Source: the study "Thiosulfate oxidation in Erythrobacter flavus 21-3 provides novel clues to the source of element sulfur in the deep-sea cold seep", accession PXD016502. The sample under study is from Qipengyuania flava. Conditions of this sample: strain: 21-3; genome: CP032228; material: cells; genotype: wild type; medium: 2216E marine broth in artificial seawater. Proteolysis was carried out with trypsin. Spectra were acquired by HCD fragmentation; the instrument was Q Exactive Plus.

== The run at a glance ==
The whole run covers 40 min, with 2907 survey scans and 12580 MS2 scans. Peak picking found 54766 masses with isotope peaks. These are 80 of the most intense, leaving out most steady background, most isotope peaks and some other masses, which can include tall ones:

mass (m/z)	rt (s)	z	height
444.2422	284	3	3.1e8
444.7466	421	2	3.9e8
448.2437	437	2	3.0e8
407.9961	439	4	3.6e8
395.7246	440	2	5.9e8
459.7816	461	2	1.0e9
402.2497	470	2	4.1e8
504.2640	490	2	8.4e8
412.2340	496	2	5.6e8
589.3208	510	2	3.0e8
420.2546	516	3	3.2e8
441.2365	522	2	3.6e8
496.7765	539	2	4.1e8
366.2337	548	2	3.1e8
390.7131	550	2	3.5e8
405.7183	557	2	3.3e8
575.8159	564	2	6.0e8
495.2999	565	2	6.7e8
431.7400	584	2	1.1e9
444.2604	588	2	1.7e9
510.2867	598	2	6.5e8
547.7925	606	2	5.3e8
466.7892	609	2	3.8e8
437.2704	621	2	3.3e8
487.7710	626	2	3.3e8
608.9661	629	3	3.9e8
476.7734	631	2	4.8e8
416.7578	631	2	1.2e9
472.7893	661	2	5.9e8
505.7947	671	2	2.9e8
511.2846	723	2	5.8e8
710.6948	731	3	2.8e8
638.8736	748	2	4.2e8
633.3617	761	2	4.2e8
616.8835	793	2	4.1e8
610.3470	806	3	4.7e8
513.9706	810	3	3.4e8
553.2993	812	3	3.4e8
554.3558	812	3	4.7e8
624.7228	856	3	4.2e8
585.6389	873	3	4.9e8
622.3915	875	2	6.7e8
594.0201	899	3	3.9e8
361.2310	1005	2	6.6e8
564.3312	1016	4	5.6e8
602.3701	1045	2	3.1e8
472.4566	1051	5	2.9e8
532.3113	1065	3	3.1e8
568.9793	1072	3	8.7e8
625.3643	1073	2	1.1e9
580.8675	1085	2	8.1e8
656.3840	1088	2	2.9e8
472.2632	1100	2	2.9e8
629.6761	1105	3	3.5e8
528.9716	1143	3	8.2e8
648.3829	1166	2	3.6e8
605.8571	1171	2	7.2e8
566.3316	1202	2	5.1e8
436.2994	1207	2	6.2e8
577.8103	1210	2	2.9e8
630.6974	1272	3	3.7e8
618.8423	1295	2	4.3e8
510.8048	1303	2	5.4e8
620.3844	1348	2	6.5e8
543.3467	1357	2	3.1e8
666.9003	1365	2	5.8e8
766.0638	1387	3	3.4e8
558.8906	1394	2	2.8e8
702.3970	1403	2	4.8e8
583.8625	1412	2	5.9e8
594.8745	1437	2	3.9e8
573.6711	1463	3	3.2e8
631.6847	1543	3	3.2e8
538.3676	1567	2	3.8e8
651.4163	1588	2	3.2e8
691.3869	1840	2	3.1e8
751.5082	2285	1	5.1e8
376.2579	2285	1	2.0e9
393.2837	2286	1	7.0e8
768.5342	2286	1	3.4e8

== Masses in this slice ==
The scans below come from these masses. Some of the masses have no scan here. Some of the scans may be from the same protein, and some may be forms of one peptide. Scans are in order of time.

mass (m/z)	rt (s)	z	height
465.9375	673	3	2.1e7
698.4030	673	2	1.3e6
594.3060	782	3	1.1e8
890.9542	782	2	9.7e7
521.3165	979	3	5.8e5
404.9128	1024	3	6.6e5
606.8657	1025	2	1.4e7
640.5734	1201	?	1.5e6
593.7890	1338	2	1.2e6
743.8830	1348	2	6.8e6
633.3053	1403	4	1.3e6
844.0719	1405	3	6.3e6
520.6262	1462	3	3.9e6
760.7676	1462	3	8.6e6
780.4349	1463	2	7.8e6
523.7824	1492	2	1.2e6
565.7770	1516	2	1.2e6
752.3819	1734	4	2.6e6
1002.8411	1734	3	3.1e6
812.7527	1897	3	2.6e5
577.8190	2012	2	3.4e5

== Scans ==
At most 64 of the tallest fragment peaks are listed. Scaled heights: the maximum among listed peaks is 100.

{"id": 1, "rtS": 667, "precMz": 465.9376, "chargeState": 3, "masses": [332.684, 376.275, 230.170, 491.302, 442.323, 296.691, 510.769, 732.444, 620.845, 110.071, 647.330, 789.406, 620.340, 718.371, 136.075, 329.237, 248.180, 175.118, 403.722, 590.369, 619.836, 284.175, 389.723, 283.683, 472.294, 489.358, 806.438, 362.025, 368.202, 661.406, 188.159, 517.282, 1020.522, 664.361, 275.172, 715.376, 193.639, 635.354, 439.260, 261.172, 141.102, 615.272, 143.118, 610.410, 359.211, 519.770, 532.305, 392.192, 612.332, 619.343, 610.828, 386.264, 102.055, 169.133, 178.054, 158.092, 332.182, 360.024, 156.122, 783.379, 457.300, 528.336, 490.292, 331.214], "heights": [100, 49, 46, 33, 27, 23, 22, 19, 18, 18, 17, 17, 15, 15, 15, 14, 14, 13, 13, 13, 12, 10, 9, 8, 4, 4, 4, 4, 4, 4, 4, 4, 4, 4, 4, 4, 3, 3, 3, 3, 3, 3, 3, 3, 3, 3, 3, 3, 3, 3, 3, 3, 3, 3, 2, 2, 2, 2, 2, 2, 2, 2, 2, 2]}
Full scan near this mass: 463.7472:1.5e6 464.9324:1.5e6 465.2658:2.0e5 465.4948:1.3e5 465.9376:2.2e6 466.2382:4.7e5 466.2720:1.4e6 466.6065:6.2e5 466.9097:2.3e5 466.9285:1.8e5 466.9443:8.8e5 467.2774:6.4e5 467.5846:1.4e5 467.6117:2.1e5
Proposed sequence: (+229.16)-RYDAAVDK(+229.16) - confident
Fragment assignments: immonium Y (136.08); b1 2+ (193.64); tag ion (230.17); b2 2+ (275.17); b3 2+ (332.68); b4 2+ (368.20); y1 (376.28); b5 2+ (403.72); y2 (491.30); b7 2+ (510.77); b2-NH3 (532.31); y3 (590.37); b3-NH3 (647.33); y4 (661.41); b3 (664.36); b4-NH3 (718.37); y5 (732.44); b5-NH3 (789.41); b5 (806.44); b7 (1020.52)

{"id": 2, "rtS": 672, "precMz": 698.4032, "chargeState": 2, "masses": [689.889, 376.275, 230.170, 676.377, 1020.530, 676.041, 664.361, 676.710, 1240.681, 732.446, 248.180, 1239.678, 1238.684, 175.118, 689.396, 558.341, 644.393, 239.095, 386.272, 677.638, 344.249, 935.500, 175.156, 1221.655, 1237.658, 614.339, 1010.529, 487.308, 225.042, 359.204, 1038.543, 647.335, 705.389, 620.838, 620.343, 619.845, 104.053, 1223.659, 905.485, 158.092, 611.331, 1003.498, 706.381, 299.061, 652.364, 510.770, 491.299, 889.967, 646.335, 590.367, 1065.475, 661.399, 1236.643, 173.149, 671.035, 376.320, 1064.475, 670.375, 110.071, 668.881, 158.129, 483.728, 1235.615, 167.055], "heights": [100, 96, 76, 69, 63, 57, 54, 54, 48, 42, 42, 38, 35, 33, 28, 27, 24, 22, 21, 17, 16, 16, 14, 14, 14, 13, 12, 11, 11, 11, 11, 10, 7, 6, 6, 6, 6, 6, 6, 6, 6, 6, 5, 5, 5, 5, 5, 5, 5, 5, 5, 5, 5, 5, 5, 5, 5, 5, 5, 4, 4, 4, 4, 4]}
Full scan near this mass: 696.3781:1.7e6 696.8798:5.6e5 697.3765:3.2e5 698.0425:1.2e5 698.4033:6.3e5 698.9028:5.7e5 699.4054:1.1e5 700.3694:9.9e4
The same neutral mass as scan 1, in a different charge state and at about the same time. Recurring here: that scan's b3, b7, b7 2+, y1, y2, y3, y4 and y5.
Proposed sequence: (+229.16)-RYDAAVDK(+229.16) - confident
Fragment assignments: tag ion (230.17); b4-H2O 2+ (359.20); y1 (376.28); b1 (386.27); y2 (491.30); b7 2+ (510.77); y3 (590.37); y4-NH3 (644.39); b3-NH3 (647.34); y4 (661.40); b3 (664.36); parent-H2O 2+ (689.40); parent-NH3 2+ (689.89); y5 (732.45); b7-NH3 (1003.50); y7 (1010.53); b7 (1020.53)

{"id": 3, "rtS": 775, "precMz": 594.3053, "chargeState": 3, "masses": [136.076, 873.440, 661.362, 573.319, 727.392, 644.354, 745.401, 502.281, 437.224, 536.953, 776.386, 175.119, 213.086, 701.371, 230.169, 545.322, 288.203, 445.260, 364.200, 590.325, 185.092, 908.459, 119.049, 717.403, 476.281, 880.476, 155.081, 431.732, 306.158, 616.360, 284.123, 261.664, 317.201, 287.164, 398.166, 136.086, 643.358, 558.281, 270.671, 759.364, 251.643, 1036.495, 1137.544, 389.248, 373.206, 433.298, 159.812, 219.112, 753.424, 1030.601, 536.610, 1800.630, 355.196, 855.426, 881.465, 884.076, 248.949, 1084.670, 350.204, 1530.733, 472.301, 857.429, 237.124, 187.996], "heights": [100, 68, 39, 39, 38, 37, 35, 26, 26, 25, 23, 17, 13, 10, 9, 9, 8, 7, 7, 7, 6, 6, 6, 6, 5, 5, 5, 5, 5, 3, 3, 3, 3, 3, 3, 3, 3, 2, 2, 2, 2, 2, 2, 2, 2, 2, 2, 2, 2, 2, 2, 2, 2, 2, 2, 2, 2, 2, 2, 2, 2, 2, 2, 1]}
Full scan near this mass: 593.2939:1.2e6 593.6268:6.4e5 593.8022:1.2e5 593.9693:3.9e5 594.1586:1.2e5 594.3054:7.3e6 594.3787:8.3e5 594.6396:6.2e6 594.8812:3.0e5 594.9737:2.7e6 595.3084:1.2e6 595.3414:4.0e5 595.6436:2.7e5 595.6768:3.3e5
Proposed sequence: (+229.16)-SQGAATYPDANSTLR - confident
Fragment assignments: immonium Y (136.08); y1 (175.12); internal PD-CO (185.09); internal PD (213.09); tag ion (230.17); internal PDA (284.12); y2 (288.20); b1 (317.20); y3 (389.25); internal PDAN (398.17); y8 2+ (437.22); b2 (445.26); y4 (476.28); b3 (502.28); a4 (545.32); b4 (573.32); y5 (590.33); a5 (616.36); y6-H2O (643.36); b5 (644.35); y6 (661.36); a6 (717.40); b6-H2O (727.39); b6 (745.40); y7-NH3 (759.36); y7 (776.39); y8-H2O (855.43); y8 (873.44); a7 (880.48); b7 (908.46); y9 (1036.50); y10 (1137.54)

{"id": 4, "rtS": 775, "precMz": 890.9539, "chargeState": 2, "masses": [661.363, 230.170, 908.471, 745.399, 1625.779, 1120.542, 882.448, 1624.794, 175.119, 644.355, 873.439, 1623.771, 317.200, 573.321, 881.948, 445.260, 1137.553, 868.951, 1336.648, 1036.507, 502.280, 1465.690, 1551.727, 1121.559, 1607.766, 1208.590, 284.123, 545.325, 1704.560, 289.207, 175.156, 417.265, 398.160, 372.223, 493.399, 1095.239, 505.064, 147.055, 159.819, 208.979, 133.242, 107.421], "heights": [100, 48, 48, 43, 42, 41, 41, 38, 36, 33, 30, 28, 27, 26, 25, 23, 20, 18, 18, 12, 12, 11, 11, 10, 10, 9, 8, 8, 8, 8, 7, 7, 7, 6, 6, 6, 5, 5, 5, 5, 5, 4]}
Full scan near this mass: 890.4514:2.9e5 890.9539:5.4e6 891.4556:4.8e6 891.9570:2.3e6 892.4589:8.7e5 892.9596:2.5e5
Same neutral mass as scan 3, at another charge and at about the same time. Recurring here: scan 3's b5, b6, b7, y1, y6, y8, y9 and y10.
Proposed sequence: (+229.16)-SQGAATYPDANSTLR - confident
Fragment assignments: y1 (175.12); tag ion (230.17); internal PDA (284.12); a1 (289.21); b1 (317.20); y3-NH3 (372.22); a2 (417.27); b2 (445.26); b3 (502.28); a4 (545.33); b4 (573.32); b5 (644.36); y6 (661.36); b6 (745.40); y8 (873.44); parent-H2O 2+ (881.95); parent-NH3 2+ (882.45); b7 (908.47); y9 (1036.51); b9 (1120.54); y10 (1137.55); y11 (1208.59); y13 (1336.65)

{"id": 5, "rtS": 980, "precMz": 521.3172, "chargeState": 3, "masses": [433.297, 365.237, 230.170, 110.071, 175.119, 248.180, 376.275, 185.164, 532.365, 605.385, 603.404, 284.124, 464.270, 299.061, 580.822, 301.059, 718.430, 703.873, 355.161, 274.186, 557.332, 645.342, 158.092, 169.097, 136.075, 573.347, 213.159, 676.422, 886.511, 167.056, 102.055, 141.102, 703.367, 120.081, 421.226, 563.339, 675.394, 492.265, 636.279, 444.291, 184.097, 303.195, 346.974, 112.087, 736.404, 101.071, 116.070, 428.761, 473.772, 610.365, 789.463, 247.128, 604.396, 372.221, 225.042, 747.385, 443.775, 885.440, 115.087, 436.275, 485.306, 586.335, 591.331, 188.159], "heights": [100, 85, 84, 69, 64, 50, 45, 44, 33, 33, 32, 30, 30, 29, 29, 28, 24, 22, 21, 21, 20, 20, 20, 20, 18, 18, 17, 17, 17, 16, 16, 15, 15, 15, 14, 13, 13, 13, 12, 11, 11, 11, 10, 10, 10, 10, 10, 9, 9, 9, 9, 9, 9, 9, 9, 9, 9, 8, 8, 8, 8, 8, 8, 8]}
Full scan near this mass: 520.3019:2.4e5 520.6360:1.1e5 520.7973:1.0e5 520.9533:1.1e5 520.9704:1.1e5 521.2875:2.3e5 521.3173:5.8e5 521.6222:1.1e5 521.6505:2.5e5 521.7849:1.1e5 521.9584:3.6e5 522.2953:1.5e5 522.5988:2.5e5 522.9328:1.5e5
Proposed sequence: (+229.16)-LVYAPADAVGK(+229.16) - confident
Fragment assignments: immonium Y (136.08); tag ion (230.17); internal PAD (284.12); internal APAD (355.16); y1 (376.28); y2 (433.30); y3 (532.37); y4 (603.40); b3 (605.39); b4 (676.42); y5 (718.43); y6 (789.46); y7 (886.51)

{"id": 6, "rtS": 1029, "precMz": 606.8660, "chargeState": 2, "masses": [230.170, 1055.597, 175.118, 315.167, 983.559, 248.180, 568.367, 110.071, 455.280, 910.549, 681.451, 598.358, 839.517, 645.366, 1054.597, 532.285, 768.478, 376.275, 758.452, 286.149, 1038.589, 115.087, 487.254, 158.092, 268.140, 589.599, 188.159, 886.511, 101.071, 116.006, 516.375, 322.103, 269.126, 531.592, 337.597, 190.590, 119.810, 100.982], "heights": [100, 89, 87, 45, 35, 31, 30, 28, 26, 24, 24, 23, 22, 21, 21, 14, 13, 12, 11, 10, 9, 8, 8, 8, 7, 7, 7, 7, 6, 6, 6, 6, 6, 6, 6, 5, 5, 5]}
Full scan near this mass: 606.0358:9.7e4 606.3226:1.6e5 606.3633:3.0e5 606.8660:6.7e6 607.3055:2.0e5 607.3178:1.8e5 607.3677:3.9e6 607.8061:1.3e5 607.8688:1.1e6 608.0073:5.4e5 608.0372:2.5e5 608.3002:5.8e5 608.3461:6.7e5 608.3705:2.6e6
Proposed sequence: (+229.16)-PQLLSAAQR - confident
Fragment assignments: immonium Q (101.07); y1-NH3 (158.09); y1 (175.12); tag ion (230.17); y2-NH3 (286.15); b2 (455.28); y5 (532.29); b3 (568.37); parent-NH3 2+ (598.36); y6 (645.37); b4 (681.45); y7 (758.45); b5 (768.48); b6 (839.52); y8 (886.51); b7 (910.55)

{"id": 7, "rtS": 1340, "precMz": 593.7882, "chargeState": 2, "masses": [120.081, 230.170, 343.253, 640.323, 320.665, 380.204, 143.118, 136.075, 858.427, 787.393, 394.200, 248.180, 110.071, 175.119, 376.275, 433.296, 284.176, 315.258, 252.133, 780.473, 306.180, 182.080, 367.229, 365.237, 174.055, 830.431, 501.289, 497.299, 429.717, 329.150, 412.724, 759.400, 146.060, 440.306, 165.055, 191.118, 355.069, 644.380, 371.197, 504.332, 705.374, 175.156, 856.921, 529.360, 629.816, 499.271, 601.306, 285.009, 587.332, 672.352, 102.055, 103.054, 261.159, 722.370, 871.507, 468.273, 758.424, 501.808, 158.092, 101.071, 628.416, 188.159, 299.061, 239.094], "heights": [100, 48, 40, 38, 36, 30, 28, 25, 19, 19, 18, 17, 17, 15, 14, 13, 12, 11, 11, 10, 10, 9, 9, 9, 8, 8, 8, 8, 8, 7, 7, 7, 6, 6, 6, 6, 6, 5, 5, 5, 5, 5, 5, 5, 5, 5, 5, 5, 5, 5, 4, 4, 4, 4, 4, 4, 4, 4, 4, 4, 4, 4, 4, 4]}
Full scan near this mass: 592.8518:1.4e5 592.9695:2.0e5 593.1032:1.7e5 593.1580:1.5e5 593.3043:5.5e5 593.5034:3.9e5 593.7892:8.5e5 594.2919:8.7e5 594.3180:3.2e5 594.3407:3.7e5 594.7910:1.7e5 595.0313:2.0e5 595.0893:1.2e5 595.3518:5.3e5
Proposed sequence: (+229.16)-HTGDFAFY - confident
Fragment assignments: immonium H (110.07); immonium F (120.08); immonium Y (136.08); y1 (182.08); tag ion (230.17); b4 2+ (320.67); y2 (329.15); b1 (367.23); b5 2+ (394.20); b6 2+ (429.72); b2 (468.27); a3 (497.30); b4 (640.32); a5 (759.40); b5 (787.39); a6 (830.43); b6 (858.43)

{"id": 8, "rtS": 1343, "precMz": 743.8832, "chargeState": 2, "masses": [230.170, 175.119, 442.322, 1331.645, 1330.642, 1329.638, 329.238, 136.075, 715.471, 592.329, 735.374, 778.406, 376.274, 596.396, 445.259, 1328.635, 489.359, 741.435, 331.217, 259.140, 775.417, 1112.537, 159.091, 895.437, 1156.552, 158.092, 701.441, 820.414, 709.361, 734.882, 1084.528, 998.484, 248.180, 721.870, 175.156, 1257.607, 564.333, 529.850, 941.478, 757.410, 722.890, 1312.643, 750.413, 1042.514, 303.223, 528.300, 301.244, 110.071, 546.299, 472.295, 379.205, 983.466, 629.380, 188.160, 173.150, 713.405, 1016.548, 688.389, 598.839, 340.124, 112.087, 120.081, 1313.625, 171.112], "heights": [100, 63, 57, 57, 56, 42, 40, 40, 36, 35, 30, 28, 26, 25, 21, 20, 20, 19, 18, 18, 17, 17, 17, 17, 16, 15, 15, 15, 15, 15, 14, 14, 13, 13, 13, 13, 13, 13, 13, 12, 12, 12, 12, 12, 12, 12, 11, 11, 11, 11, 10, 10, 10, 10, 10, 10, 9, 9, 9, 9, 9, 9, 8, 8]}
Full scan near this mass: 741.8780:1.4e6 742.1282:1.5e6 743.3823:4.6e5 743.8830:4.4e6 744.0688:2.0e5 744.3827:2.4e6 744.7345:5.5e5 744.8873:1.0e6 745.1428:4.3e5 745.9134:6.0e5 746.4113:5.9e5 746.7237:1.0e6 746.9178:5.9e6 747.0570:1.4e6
Proposed sequence: (+229.16)-TNFWYGNVTR - confident
Fragment assignments: immonium R-NH3 (112.09); immonium F (120.08); immonium Y (136.08); y1-NH3 (158.09); immonium W (159.09); y1 (175.12); tag ion (230.17); y2-NH3 (259.14); a1 (303.22); b1 (331.22); b2 (445.26); y5 (546.30); a3 (564.33); b3 (592.33); y6 (709.36); parent-H2O 2+ (734.88); parent-NH3 2+ (735.37); a4 (750.41); b4 (778.41); y7 (895.44); b5 (941.48); b6 (998.48); y8 (1042.51); b7 (1112.54); y9 (1156.55); b9 (1312.64)

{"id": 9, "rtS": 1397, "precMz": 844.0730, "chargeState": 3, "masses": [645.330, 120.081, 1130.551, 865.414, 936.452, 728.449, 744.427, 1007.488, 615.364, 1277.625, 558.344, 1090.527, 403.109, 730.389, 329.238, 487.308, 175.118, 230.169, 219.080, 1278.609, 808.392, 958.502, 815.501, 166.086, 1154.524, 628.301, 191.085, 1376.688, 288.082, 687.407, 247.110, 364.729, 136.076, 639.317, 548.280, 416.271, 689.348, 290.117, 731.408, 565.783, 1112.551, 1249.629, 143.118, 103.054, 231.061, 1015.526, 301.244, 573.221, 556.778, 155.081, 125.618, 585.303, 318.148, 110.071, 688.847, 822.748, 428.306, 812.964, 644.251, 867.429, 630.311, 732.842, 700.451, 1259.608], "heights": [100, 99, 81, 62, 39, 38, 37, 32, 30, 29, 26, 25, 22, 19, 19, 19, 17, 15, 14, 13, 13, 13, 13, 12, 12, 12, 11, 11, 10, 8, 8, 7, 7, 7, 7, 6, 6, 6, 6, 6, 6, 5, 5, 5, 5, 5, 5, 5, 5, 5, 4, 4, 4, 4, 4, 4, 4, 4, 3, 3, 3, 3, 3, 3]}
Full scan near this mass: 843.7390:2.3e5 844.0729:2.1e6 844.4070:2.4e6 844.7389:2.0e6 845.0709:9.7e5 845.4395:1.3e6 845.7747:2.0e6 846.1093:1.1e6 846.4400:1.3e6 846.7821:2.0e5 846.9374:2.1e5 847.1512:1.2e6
Proposed sequence: (+229.16)-VSAAGLDDGDFVM(+15.99)AAGYPGSTQR - confident
Fragment assignments: immonium F (120.08); immonium Y (136.08); internal PG (155.08); y1 (175.12); internal M(+15.99)A-CO (191.09); internal M(+15.99)A (219.08); tag ion (230.17); internal DD (231.06); internal VM(+15.99) (247.11); internal DDG (288.08); internal M(+15.99)AA (290.12); a1 (301.24); internal VM(+15.99)A (318.15); b1 (329.24); internal DDGD (403.11); b2 (416.27); b3 (487.31); y5 (548.28); b4 (558.34); b5 (615.36); y6-NH3 (628.30); y6 (645.33); a6 (700.45); b6 (728.45); y7 (808.39); y8 (865.41); y9 (936.45); b8 (958.50); y10 (1007.49); b9 (1015.53); y11-CH4SO (1090.53); b10 (1130.55); y11 (1154.52); a11 (1249.63); b11-H2O (1259.61); b11 (1277.63); b12 (1376.69)

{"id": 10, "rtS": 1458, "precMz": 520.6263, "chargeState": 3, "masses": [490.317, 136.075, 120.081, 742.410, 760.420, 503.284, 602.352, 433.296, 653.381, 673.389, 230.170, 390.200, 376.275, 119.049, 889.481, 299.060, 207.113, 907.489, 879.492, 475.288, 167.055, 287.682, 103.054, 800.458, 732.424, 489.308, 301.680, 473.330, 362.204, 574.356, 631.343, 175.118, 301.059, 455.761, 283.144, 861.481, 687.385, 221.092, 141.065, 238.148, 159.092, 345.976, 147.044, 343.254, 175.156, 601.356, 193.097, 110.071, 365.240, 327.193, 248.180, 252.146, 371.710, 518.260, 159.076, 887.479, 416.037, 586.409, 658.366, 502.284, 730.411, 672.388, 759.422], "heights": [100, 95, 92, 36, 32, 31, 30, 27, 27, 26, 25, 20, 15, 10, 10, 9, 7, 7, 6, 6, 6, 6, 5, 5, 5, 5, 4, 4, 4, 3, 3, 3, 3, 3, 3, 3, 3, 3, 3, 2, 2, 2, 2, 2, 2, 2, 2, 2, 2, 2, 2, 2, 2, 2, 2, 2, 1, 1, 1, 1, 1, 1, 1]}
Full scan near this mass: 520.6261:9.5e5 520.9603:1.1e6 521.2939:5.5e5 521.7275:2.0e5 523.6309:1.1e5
Proposed sequence: (+229.16)-C(+57.02)LVASFYGGK(+229.16) - confident
Fragment assignments: immonium F (120.08); immonium Y (136.08); internal AS-H2O (141.07); internal AS (159.08); internal YG-CO (193.10); internal YG (221.09); tag ion (230.17); y4 2+ (327.19); a1 (362.20); y1 (376.28); b1 (390.20); y2 (433.30); a2 (475.29); y3 (490.32); b2 (503.28); a3 (574.36); b3 (602.35); y4 (653.38); b4 (673.39); a5 (732.42); b5-H2O (742.41); b5 (760.42); a6 (879.49); y6 (887.48); b6-H2O (889.48); b6 (907.49)

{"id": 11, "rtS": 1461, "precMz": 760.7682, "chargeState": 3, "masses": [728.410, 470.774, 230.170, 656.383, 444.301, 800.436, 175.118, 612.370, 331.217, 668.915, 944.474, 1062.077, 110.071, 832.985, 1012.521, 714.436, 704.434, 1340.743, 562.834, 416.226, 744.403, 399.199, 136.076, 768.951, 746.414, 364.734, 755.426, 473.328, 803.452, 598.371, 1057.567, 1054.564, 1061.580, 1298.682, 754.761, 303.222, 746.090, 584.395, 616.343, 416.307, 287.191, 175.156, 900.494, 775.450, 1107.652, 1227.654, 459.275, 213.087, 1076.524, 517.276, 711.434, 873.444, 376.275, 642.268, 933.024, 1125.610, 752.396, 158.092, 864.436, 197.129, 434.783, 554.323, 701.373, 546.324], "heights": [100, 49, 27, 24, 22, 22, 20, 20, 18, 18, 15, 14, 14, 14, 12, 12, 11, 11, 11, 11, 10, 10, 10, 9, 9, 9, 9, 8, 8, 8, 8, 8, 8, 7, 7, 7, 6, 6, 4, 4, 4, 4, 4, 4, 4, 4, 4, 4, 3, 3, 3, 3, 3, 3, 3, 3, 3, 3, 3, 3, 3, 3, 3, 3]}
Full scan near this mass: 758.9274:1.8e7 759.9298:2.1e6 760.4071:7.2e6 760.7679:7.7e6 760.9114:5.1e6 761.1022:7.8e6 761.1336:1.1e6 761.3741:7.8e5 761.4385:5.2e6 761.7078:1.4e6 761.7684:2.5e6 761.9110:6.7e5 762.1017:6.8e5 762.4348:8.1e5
Proposed sequence: (+229.16)-TQLRPDLAVIAEQVTPGSR - confident
Fragment assignments: y1-NH3 (158.09); y1 (175.12); internal PD (213.09); tag ion (230.17); a1 (303.22); b1 (331.22); b4 2+ (364.73); y4-NH3 (399.20); y4 (416.23); b2 (459.28); b6 2+ (470.77); y5 (517.28); b8-NH3 2+ (554.32); b8 2+ (562.83); b9 2+ (612.37); y6 (616.34); b10 2+ (668.92); b11 2+ (704.43); b4-NH3 (711.43); y7 (744.40); parent-H2O 3+ (754.76); b12 2+ (768.95); b13 2+ (832.99); y8 (873.44); b15 2+ (933.02); y9 (944.47); y10 (1057.57); b8-NH3 (1107.65); y12 (1227.65); y13 (1340.74)
Probable second peptide in the scan: (+229.16)-TLPDFPM(+15.99)INAR (2+), giving b2 (444.30); b4 (656.38); b5 (803.45); y7 (864.44); y9 (1076.52)

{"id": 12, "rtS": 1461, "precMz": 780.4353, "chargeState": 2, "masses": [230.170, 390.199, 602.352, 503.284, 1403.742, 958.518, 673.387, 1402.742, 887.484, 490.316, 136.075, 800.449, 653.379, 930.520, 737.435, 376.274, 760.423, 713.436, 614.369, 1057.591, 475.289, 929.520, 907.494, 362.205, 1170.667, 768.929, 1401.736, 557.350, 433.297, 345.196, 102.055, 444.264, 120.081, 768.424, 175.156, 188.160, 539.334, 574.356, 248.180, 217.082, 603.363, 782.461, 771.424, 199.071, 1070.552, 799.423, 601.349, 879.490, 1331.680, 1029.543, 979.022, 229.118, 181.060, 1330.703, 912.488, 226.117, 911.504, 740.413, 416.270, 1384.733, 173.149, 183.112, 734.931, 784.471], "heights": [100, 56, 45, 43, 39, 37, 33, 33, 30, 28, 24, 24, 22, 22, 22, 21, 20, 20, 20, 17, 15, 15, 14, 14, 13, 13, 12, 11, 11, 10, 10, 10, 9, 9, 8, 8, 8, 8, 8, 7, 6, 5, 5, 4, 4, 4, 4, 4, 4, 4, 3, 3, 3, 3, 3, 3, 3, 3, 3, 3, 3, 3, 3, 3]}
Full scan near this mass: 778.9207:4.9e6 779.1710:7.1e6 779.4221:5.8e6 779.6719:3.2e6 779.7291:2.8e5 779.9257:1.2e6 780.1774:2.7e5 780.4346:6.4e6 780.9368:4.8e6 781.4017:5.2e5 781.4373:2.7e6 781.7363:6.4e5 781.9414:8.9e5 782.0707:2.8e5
The same neutral mass as scan 10, in a different charge state and at about the same time. Shared peaks include that scan's b4, b5, b6, y1, y2, y3, y4 and y6.
Proposed sequence: (+229.16)-C(+57.02)LVASFYGGK(+229.16) - confident
Fragment assignments: immonium F (120.08); immonium Y (136.08); tag ion (230.17); a1 (362.21); y1 (376.27); b1 (390.20); y2-NH3 (416.27); y2 (433.30); a2 (475.29); y3 (490.32); b2 (503.28); a3 (574.36); b3 (602.35); y4 (653.38); b4 (673.39); b5 (760.42); parent-H2O 2+ (771.42); y5 (800.45); a6 (879.49); y6 (887.48); b6 (907.49); y7 (958.52); y8 (1057.59); b7 (1070.55); y9 (1170.67)
Probable second peptide in the scan: (+229.16)-DVIGVSEVESGYIGGDK(+229.16)PDPTYK(+229.16) (4+), giving b2 (444.26); y2 (539.33); b3 (557.35); b4 (614.37); b5 (713.44); y4 (737.44)

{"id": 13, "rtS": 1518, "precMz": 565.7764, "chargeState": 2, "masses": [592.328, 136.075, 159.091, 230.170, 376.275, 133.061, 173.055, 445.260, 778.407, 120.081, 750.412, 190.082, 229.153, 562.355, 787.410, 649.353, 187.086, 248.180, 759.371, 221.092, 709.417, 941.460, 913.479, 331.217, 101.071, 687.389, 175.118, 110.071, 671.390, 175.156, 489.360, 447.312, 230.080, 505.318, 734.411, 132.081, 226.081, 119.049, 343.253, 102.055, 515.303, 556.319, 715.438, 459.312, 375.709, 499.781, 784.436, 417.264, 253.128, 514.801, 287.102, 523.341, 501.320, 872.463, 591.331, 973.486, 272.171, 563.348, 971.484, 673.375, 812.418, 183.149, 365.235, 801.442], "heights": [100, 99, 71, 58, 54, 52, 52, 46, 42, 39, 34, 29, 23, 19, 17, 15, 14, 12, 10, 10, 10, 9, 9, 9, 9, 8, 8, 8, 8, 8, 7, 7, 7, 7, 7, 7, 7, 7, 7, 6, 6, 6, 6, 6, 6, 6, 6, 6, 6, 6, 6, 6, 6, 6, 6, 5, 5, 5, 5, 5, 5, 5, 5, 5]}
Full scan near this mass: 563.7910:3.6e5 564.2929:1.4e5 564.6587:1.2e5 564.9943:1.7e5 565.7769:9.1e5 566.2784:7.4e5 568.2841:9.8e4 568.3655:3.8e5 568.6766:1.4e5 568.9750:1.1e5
Relative to scan 8, the neutral mass is about 356.21 Da lighter. The peaks in common include scan 8's b1, b2, b3 and b4. Moved by the same mass: scan 8's y5 to 190.08 (y2 here).
Proposed sequence: (+229.16)-TNFWYGN - fairly confident
Fragment assignments: immonium F (120.08); y1 (133.06); immonium Y (136.08); immonium W (159.09); y2-NH3 (173.06); y2 (190.08); internal YG (221.09); tag ion (230.17); b1 (331.22); a2 (417.26); b2 (445.26); b3 (592.33); a4 (750.41); b4 (778.41)

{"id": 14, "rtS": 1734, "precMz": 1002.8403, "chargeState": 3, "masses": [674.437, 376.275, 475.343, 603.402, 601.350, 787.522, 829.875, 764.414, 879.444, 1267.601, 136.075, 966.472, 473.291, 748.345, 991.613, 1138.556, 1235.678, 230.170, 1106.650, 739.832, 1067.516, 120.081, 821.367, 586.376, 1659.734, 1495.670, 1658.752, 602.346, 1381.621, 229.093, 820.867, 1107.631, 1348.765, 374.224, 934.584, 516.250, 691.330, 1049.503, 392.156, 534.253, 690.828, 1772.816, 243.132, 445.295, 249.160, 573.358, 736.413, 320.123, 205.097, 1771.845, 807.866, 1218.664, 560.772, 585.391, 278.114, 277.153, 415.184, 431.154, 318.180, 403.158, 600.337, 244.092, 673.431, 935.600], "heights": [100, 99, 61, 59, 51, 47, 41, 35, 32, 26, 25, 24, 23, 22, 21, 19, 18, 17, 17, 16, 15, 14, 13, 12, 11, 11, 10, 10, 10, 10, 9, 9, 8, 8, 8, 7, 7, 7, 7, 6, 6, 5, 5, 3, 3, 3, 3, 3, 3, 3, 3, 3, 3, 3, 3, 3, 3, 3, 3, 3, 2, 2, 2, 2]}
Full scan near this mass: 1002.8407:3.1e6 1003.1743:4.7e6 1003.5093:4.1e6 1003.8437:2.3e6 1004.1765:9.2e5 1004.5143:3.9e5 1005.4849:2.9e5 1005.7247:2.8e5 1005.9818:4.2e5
Proposed sequence: (+229.16)-GSVQYN(+0.98)STAENNYLEDGFLAQVK(+229.16) - confident
Fragment assignments: immonium F (120.08); immonium Y (136.08); internal GF (205.10); internal NN (229.09); tag ion (230.17); internal LE (243.13); internal EN (244.09); internal YL-CO (249.16); internal YL (277.15); internal NY (278.11); internal GFL (318.18); internal DGF (320.12); b2 (374.22); y1 (376.28); internal NNY (392.16); internal LEDG (415.18); a3 (445.30); b3 (473.29); y2 (475.34); a4 (573.36); y3-H2O (585.39); y3-NH3 (586.38); b4 (601.35); y3 (603.40); y4 (674.44); a5 (736.41); b5 (764.41); y5 (787.52); b6 (879.44); y6 (934.58); b7 (966.47); y7 (991.61); b8-H2O (1049.50); b8 (1067.52); y8 (1106.65); b9 (1138.56); y9-NH3 (1218.66); y9 (1235.68); b10 (1267.60); y10 (1348.77); b13 (1658.75); b14 (1771.85)

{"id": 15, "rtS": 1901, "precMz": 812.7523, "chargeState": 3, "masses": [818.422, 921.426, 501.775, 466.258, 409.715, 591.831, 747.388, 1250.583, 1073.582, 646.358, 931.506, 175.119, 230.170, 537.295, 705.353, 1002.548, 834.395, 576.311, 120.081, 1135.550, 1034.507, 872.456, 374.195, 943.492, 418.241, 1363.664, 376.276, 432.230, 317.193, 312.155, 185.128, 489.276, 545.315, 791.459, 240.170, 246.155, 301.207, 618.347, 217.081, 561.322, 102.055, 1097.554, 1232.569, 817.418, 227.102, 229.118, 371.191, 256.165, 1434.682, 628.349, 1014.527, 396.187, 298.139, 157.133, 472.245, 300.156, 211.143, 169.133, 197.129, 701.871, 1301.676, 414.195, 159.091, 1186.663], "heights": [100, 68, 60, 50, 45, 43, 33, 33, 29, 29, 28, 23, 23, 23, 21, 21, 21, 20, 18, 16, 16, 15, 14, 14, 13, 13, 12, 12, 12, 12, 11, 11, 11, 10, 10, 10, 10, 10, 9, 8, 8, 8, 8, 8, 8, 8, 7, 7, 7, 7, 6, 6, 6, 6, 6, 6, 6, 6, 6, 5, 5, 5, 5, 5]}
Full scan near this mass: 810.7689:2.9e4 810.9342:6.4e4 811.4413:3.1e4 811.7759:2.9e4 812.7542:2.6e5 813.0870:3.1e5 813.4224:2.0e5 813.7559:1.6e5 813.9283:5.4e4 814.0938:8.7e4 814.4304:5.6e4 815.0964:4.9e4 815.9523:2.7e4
Proposed sequence: (+229.16)-APYGEAIAALDTLSEESATAAR - confident
Fragment assignments: immonium E (102.06); internal AI-CO (157.13); y1 (175.12); internal AI (185.13); internal DT (217.08); internal LD (229.12); tag ion (230.17); y2 (246.16); internal AIA (256.17); internal ALD (300.16); b1 (301.21); y3 (317.19); internal GEAI (371.19); y4 (418.24); y5-NH3 (472.25); y5 (489.28); b3 (561.32); y6 (576.31); b4 (618.35); y7 (705.35); b5 (747.39); b6 (818.42); y8 (834.40); y9 (921.43); b7 (931.51); b8 (1002.55); y10 (1034.51); b9 (1073.58); y11 (1135.55); b10 (1186.66); y12-H2O (1232.57); y12 (1250.58); b11 (1301.68); y13 (1363.66)

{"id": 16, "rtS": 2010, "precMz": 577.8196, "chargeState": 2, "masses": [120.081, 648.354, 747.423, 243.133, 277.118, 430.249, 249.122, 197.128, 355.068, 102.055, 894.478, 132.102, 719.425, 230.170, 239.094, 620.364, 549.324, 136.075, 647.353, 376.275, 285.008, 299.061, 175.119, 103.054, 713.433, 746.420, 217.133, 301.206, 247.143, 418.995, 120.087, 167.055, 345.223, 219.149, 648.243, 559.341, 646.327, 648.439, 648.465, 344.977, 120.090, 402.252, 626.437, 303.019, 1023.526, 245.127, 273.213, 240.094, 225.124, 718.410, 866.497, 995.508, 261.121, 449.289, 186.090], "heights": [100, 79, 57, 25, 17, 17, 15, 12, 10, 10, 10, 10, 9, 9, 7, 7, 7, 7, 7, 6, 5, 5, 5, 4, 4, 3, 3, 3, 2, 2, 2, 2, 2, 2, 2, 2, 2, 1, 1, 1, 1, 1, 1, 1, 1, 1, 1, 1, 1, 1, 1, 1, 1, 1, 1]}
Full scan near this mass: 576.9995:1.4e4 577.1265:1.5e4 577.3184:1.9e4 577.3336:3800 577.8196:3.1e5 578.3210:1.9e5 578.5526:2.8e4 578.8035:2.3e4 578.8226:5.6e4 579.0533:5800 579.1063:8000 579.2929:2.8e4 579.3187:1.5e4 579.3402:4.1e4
Proposed sequence: (+229.16)-AEFAVFEL - confident
Fragment assignments: immonium E (102.06); immonium F (120.08); y1 (132.10); internal VF-CO (219.15); tag ion (230.17); y2-H2O (243.13); internal VF (247.14); internal EF-CO (249.12); a1 (273.21); internal EF (277.12); b1 (301.21); a2 (402.25); b2 (430.25); a3 (549.32); b4 (648.35); a5 (719.43); b5 (747.42); b7 (1023.53)

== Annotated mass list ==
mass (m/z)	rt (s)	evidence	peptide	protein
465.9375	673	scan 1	(+229.16)-RYDAAVDK(+229.16)	Dipeptidyl-peptidase (A0A3T1CGW0)
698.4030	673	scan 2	(+229.16)-RYDAAVDK(+229.16)	Dipeptidyl-peptidase (A0A3T1CGW0)
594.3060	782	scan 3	(+229.16)-SQGAATYPDANSTLR	Dipeptidyl-peptidase (A0A3T1CGW0)
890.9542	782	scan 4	(+229.16)-SQGAATYPDANSTLR	Dipeptidyl-peptidase (A0A3T1CGW0)
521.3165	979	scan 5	(+229.16)-LVYAPADAVGK(+229.16)	Dipeptidyl-peptidase (A0A3T1CGW0)
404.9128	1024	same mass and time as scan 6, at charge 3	(+229.16)-PQLLSAAQR	Dipeptidyl-peptidase (A0A3T1CGW0)
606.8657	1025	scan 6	(+229.16)-PQLLSAAQR	Dipeptidyl-peptidase (A0A3T1CGW0)
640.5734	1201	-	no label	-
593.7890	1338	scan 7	(+229.16)-HTGDFAFY	Dipeptidyl-peptidase (A0A3T1CGW0)
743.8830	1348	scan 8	(+229.16)-TNFWYGNVTR	Dipeptidyl-peptidase (A0A3T1CGW0)
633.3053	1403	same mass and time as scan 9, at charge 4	(+229.16)-VSAAGLDDGDFVM(+15.99)AAGYPGSTQR	Dipeptidyl-peptidase (A0A3T1CGW0)
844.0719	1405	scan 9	(+229.16)-VSAAGLDDGDFVM(+15.99)AAGYPGSTQR	Dipeptidyl-peptidase (A0A3T1CGW0)
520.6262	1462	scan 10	(+229.16)-C(+57.02)LVASFYGGK(+229.16)	Dipeptidyl-peptidase (A0A3T1CGW0)
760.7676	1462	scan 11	(+229.16)-TQLRPDLAVIAEQVTPGSR	metW
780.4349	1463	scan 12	(+229.16)-C(+57.02)LVASFYGGK(+229.16)	Dipeptidyl-peptidase (A0A3T1CGW0)
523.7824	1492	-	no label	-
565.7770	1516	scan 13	(+229.16)-TNFWYGN	Dipeptidyl-peptidase (A0A3T1CGW0)
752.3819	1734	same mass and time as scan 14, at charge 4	(+229.16)-GSVQYN(+0.98)STAENNYLEDGFLAQVK(+229.16)	Dipeptidyl-peptidase (A0A3T1CGW0)
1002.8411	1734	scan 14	(+229.16)-GSVQYN(+0.98)STAENNYLEDGFLAQVK(+229.16)	Dipeptidyl-peptidase (A0A3T1CGW0)
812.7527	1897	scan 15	(+229.16)-APYGEAIAALDTLSEESATAAR	Dipeptidyl-peptidase (A0A3T1CGW0)
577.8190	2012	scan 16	(+229.16)-AEFAVFEL	metW

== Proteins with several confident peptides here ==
- Scans 1, 2, 3, 4, 5, 6, 7, 8, 9, 10, 12, 13, 14 and 15: 11 peptides of Dipeptidyl-peptidase (EKJ_10250, A0A3T1CGW0, Qipengyuania flava). These scans cover residues 87-109, 169-178, 193-203, 216-223, 251-273, 364-404, 441-448 and 564-578 of its 720 residues.
- Scans 11 and 16: 2 peptides of Methionine biosynthesis protein MetW (metW, A0A5P6N9L8, Qipengyuania flava). These scans cover residues 6-24 and 190-197 of its 199 residues.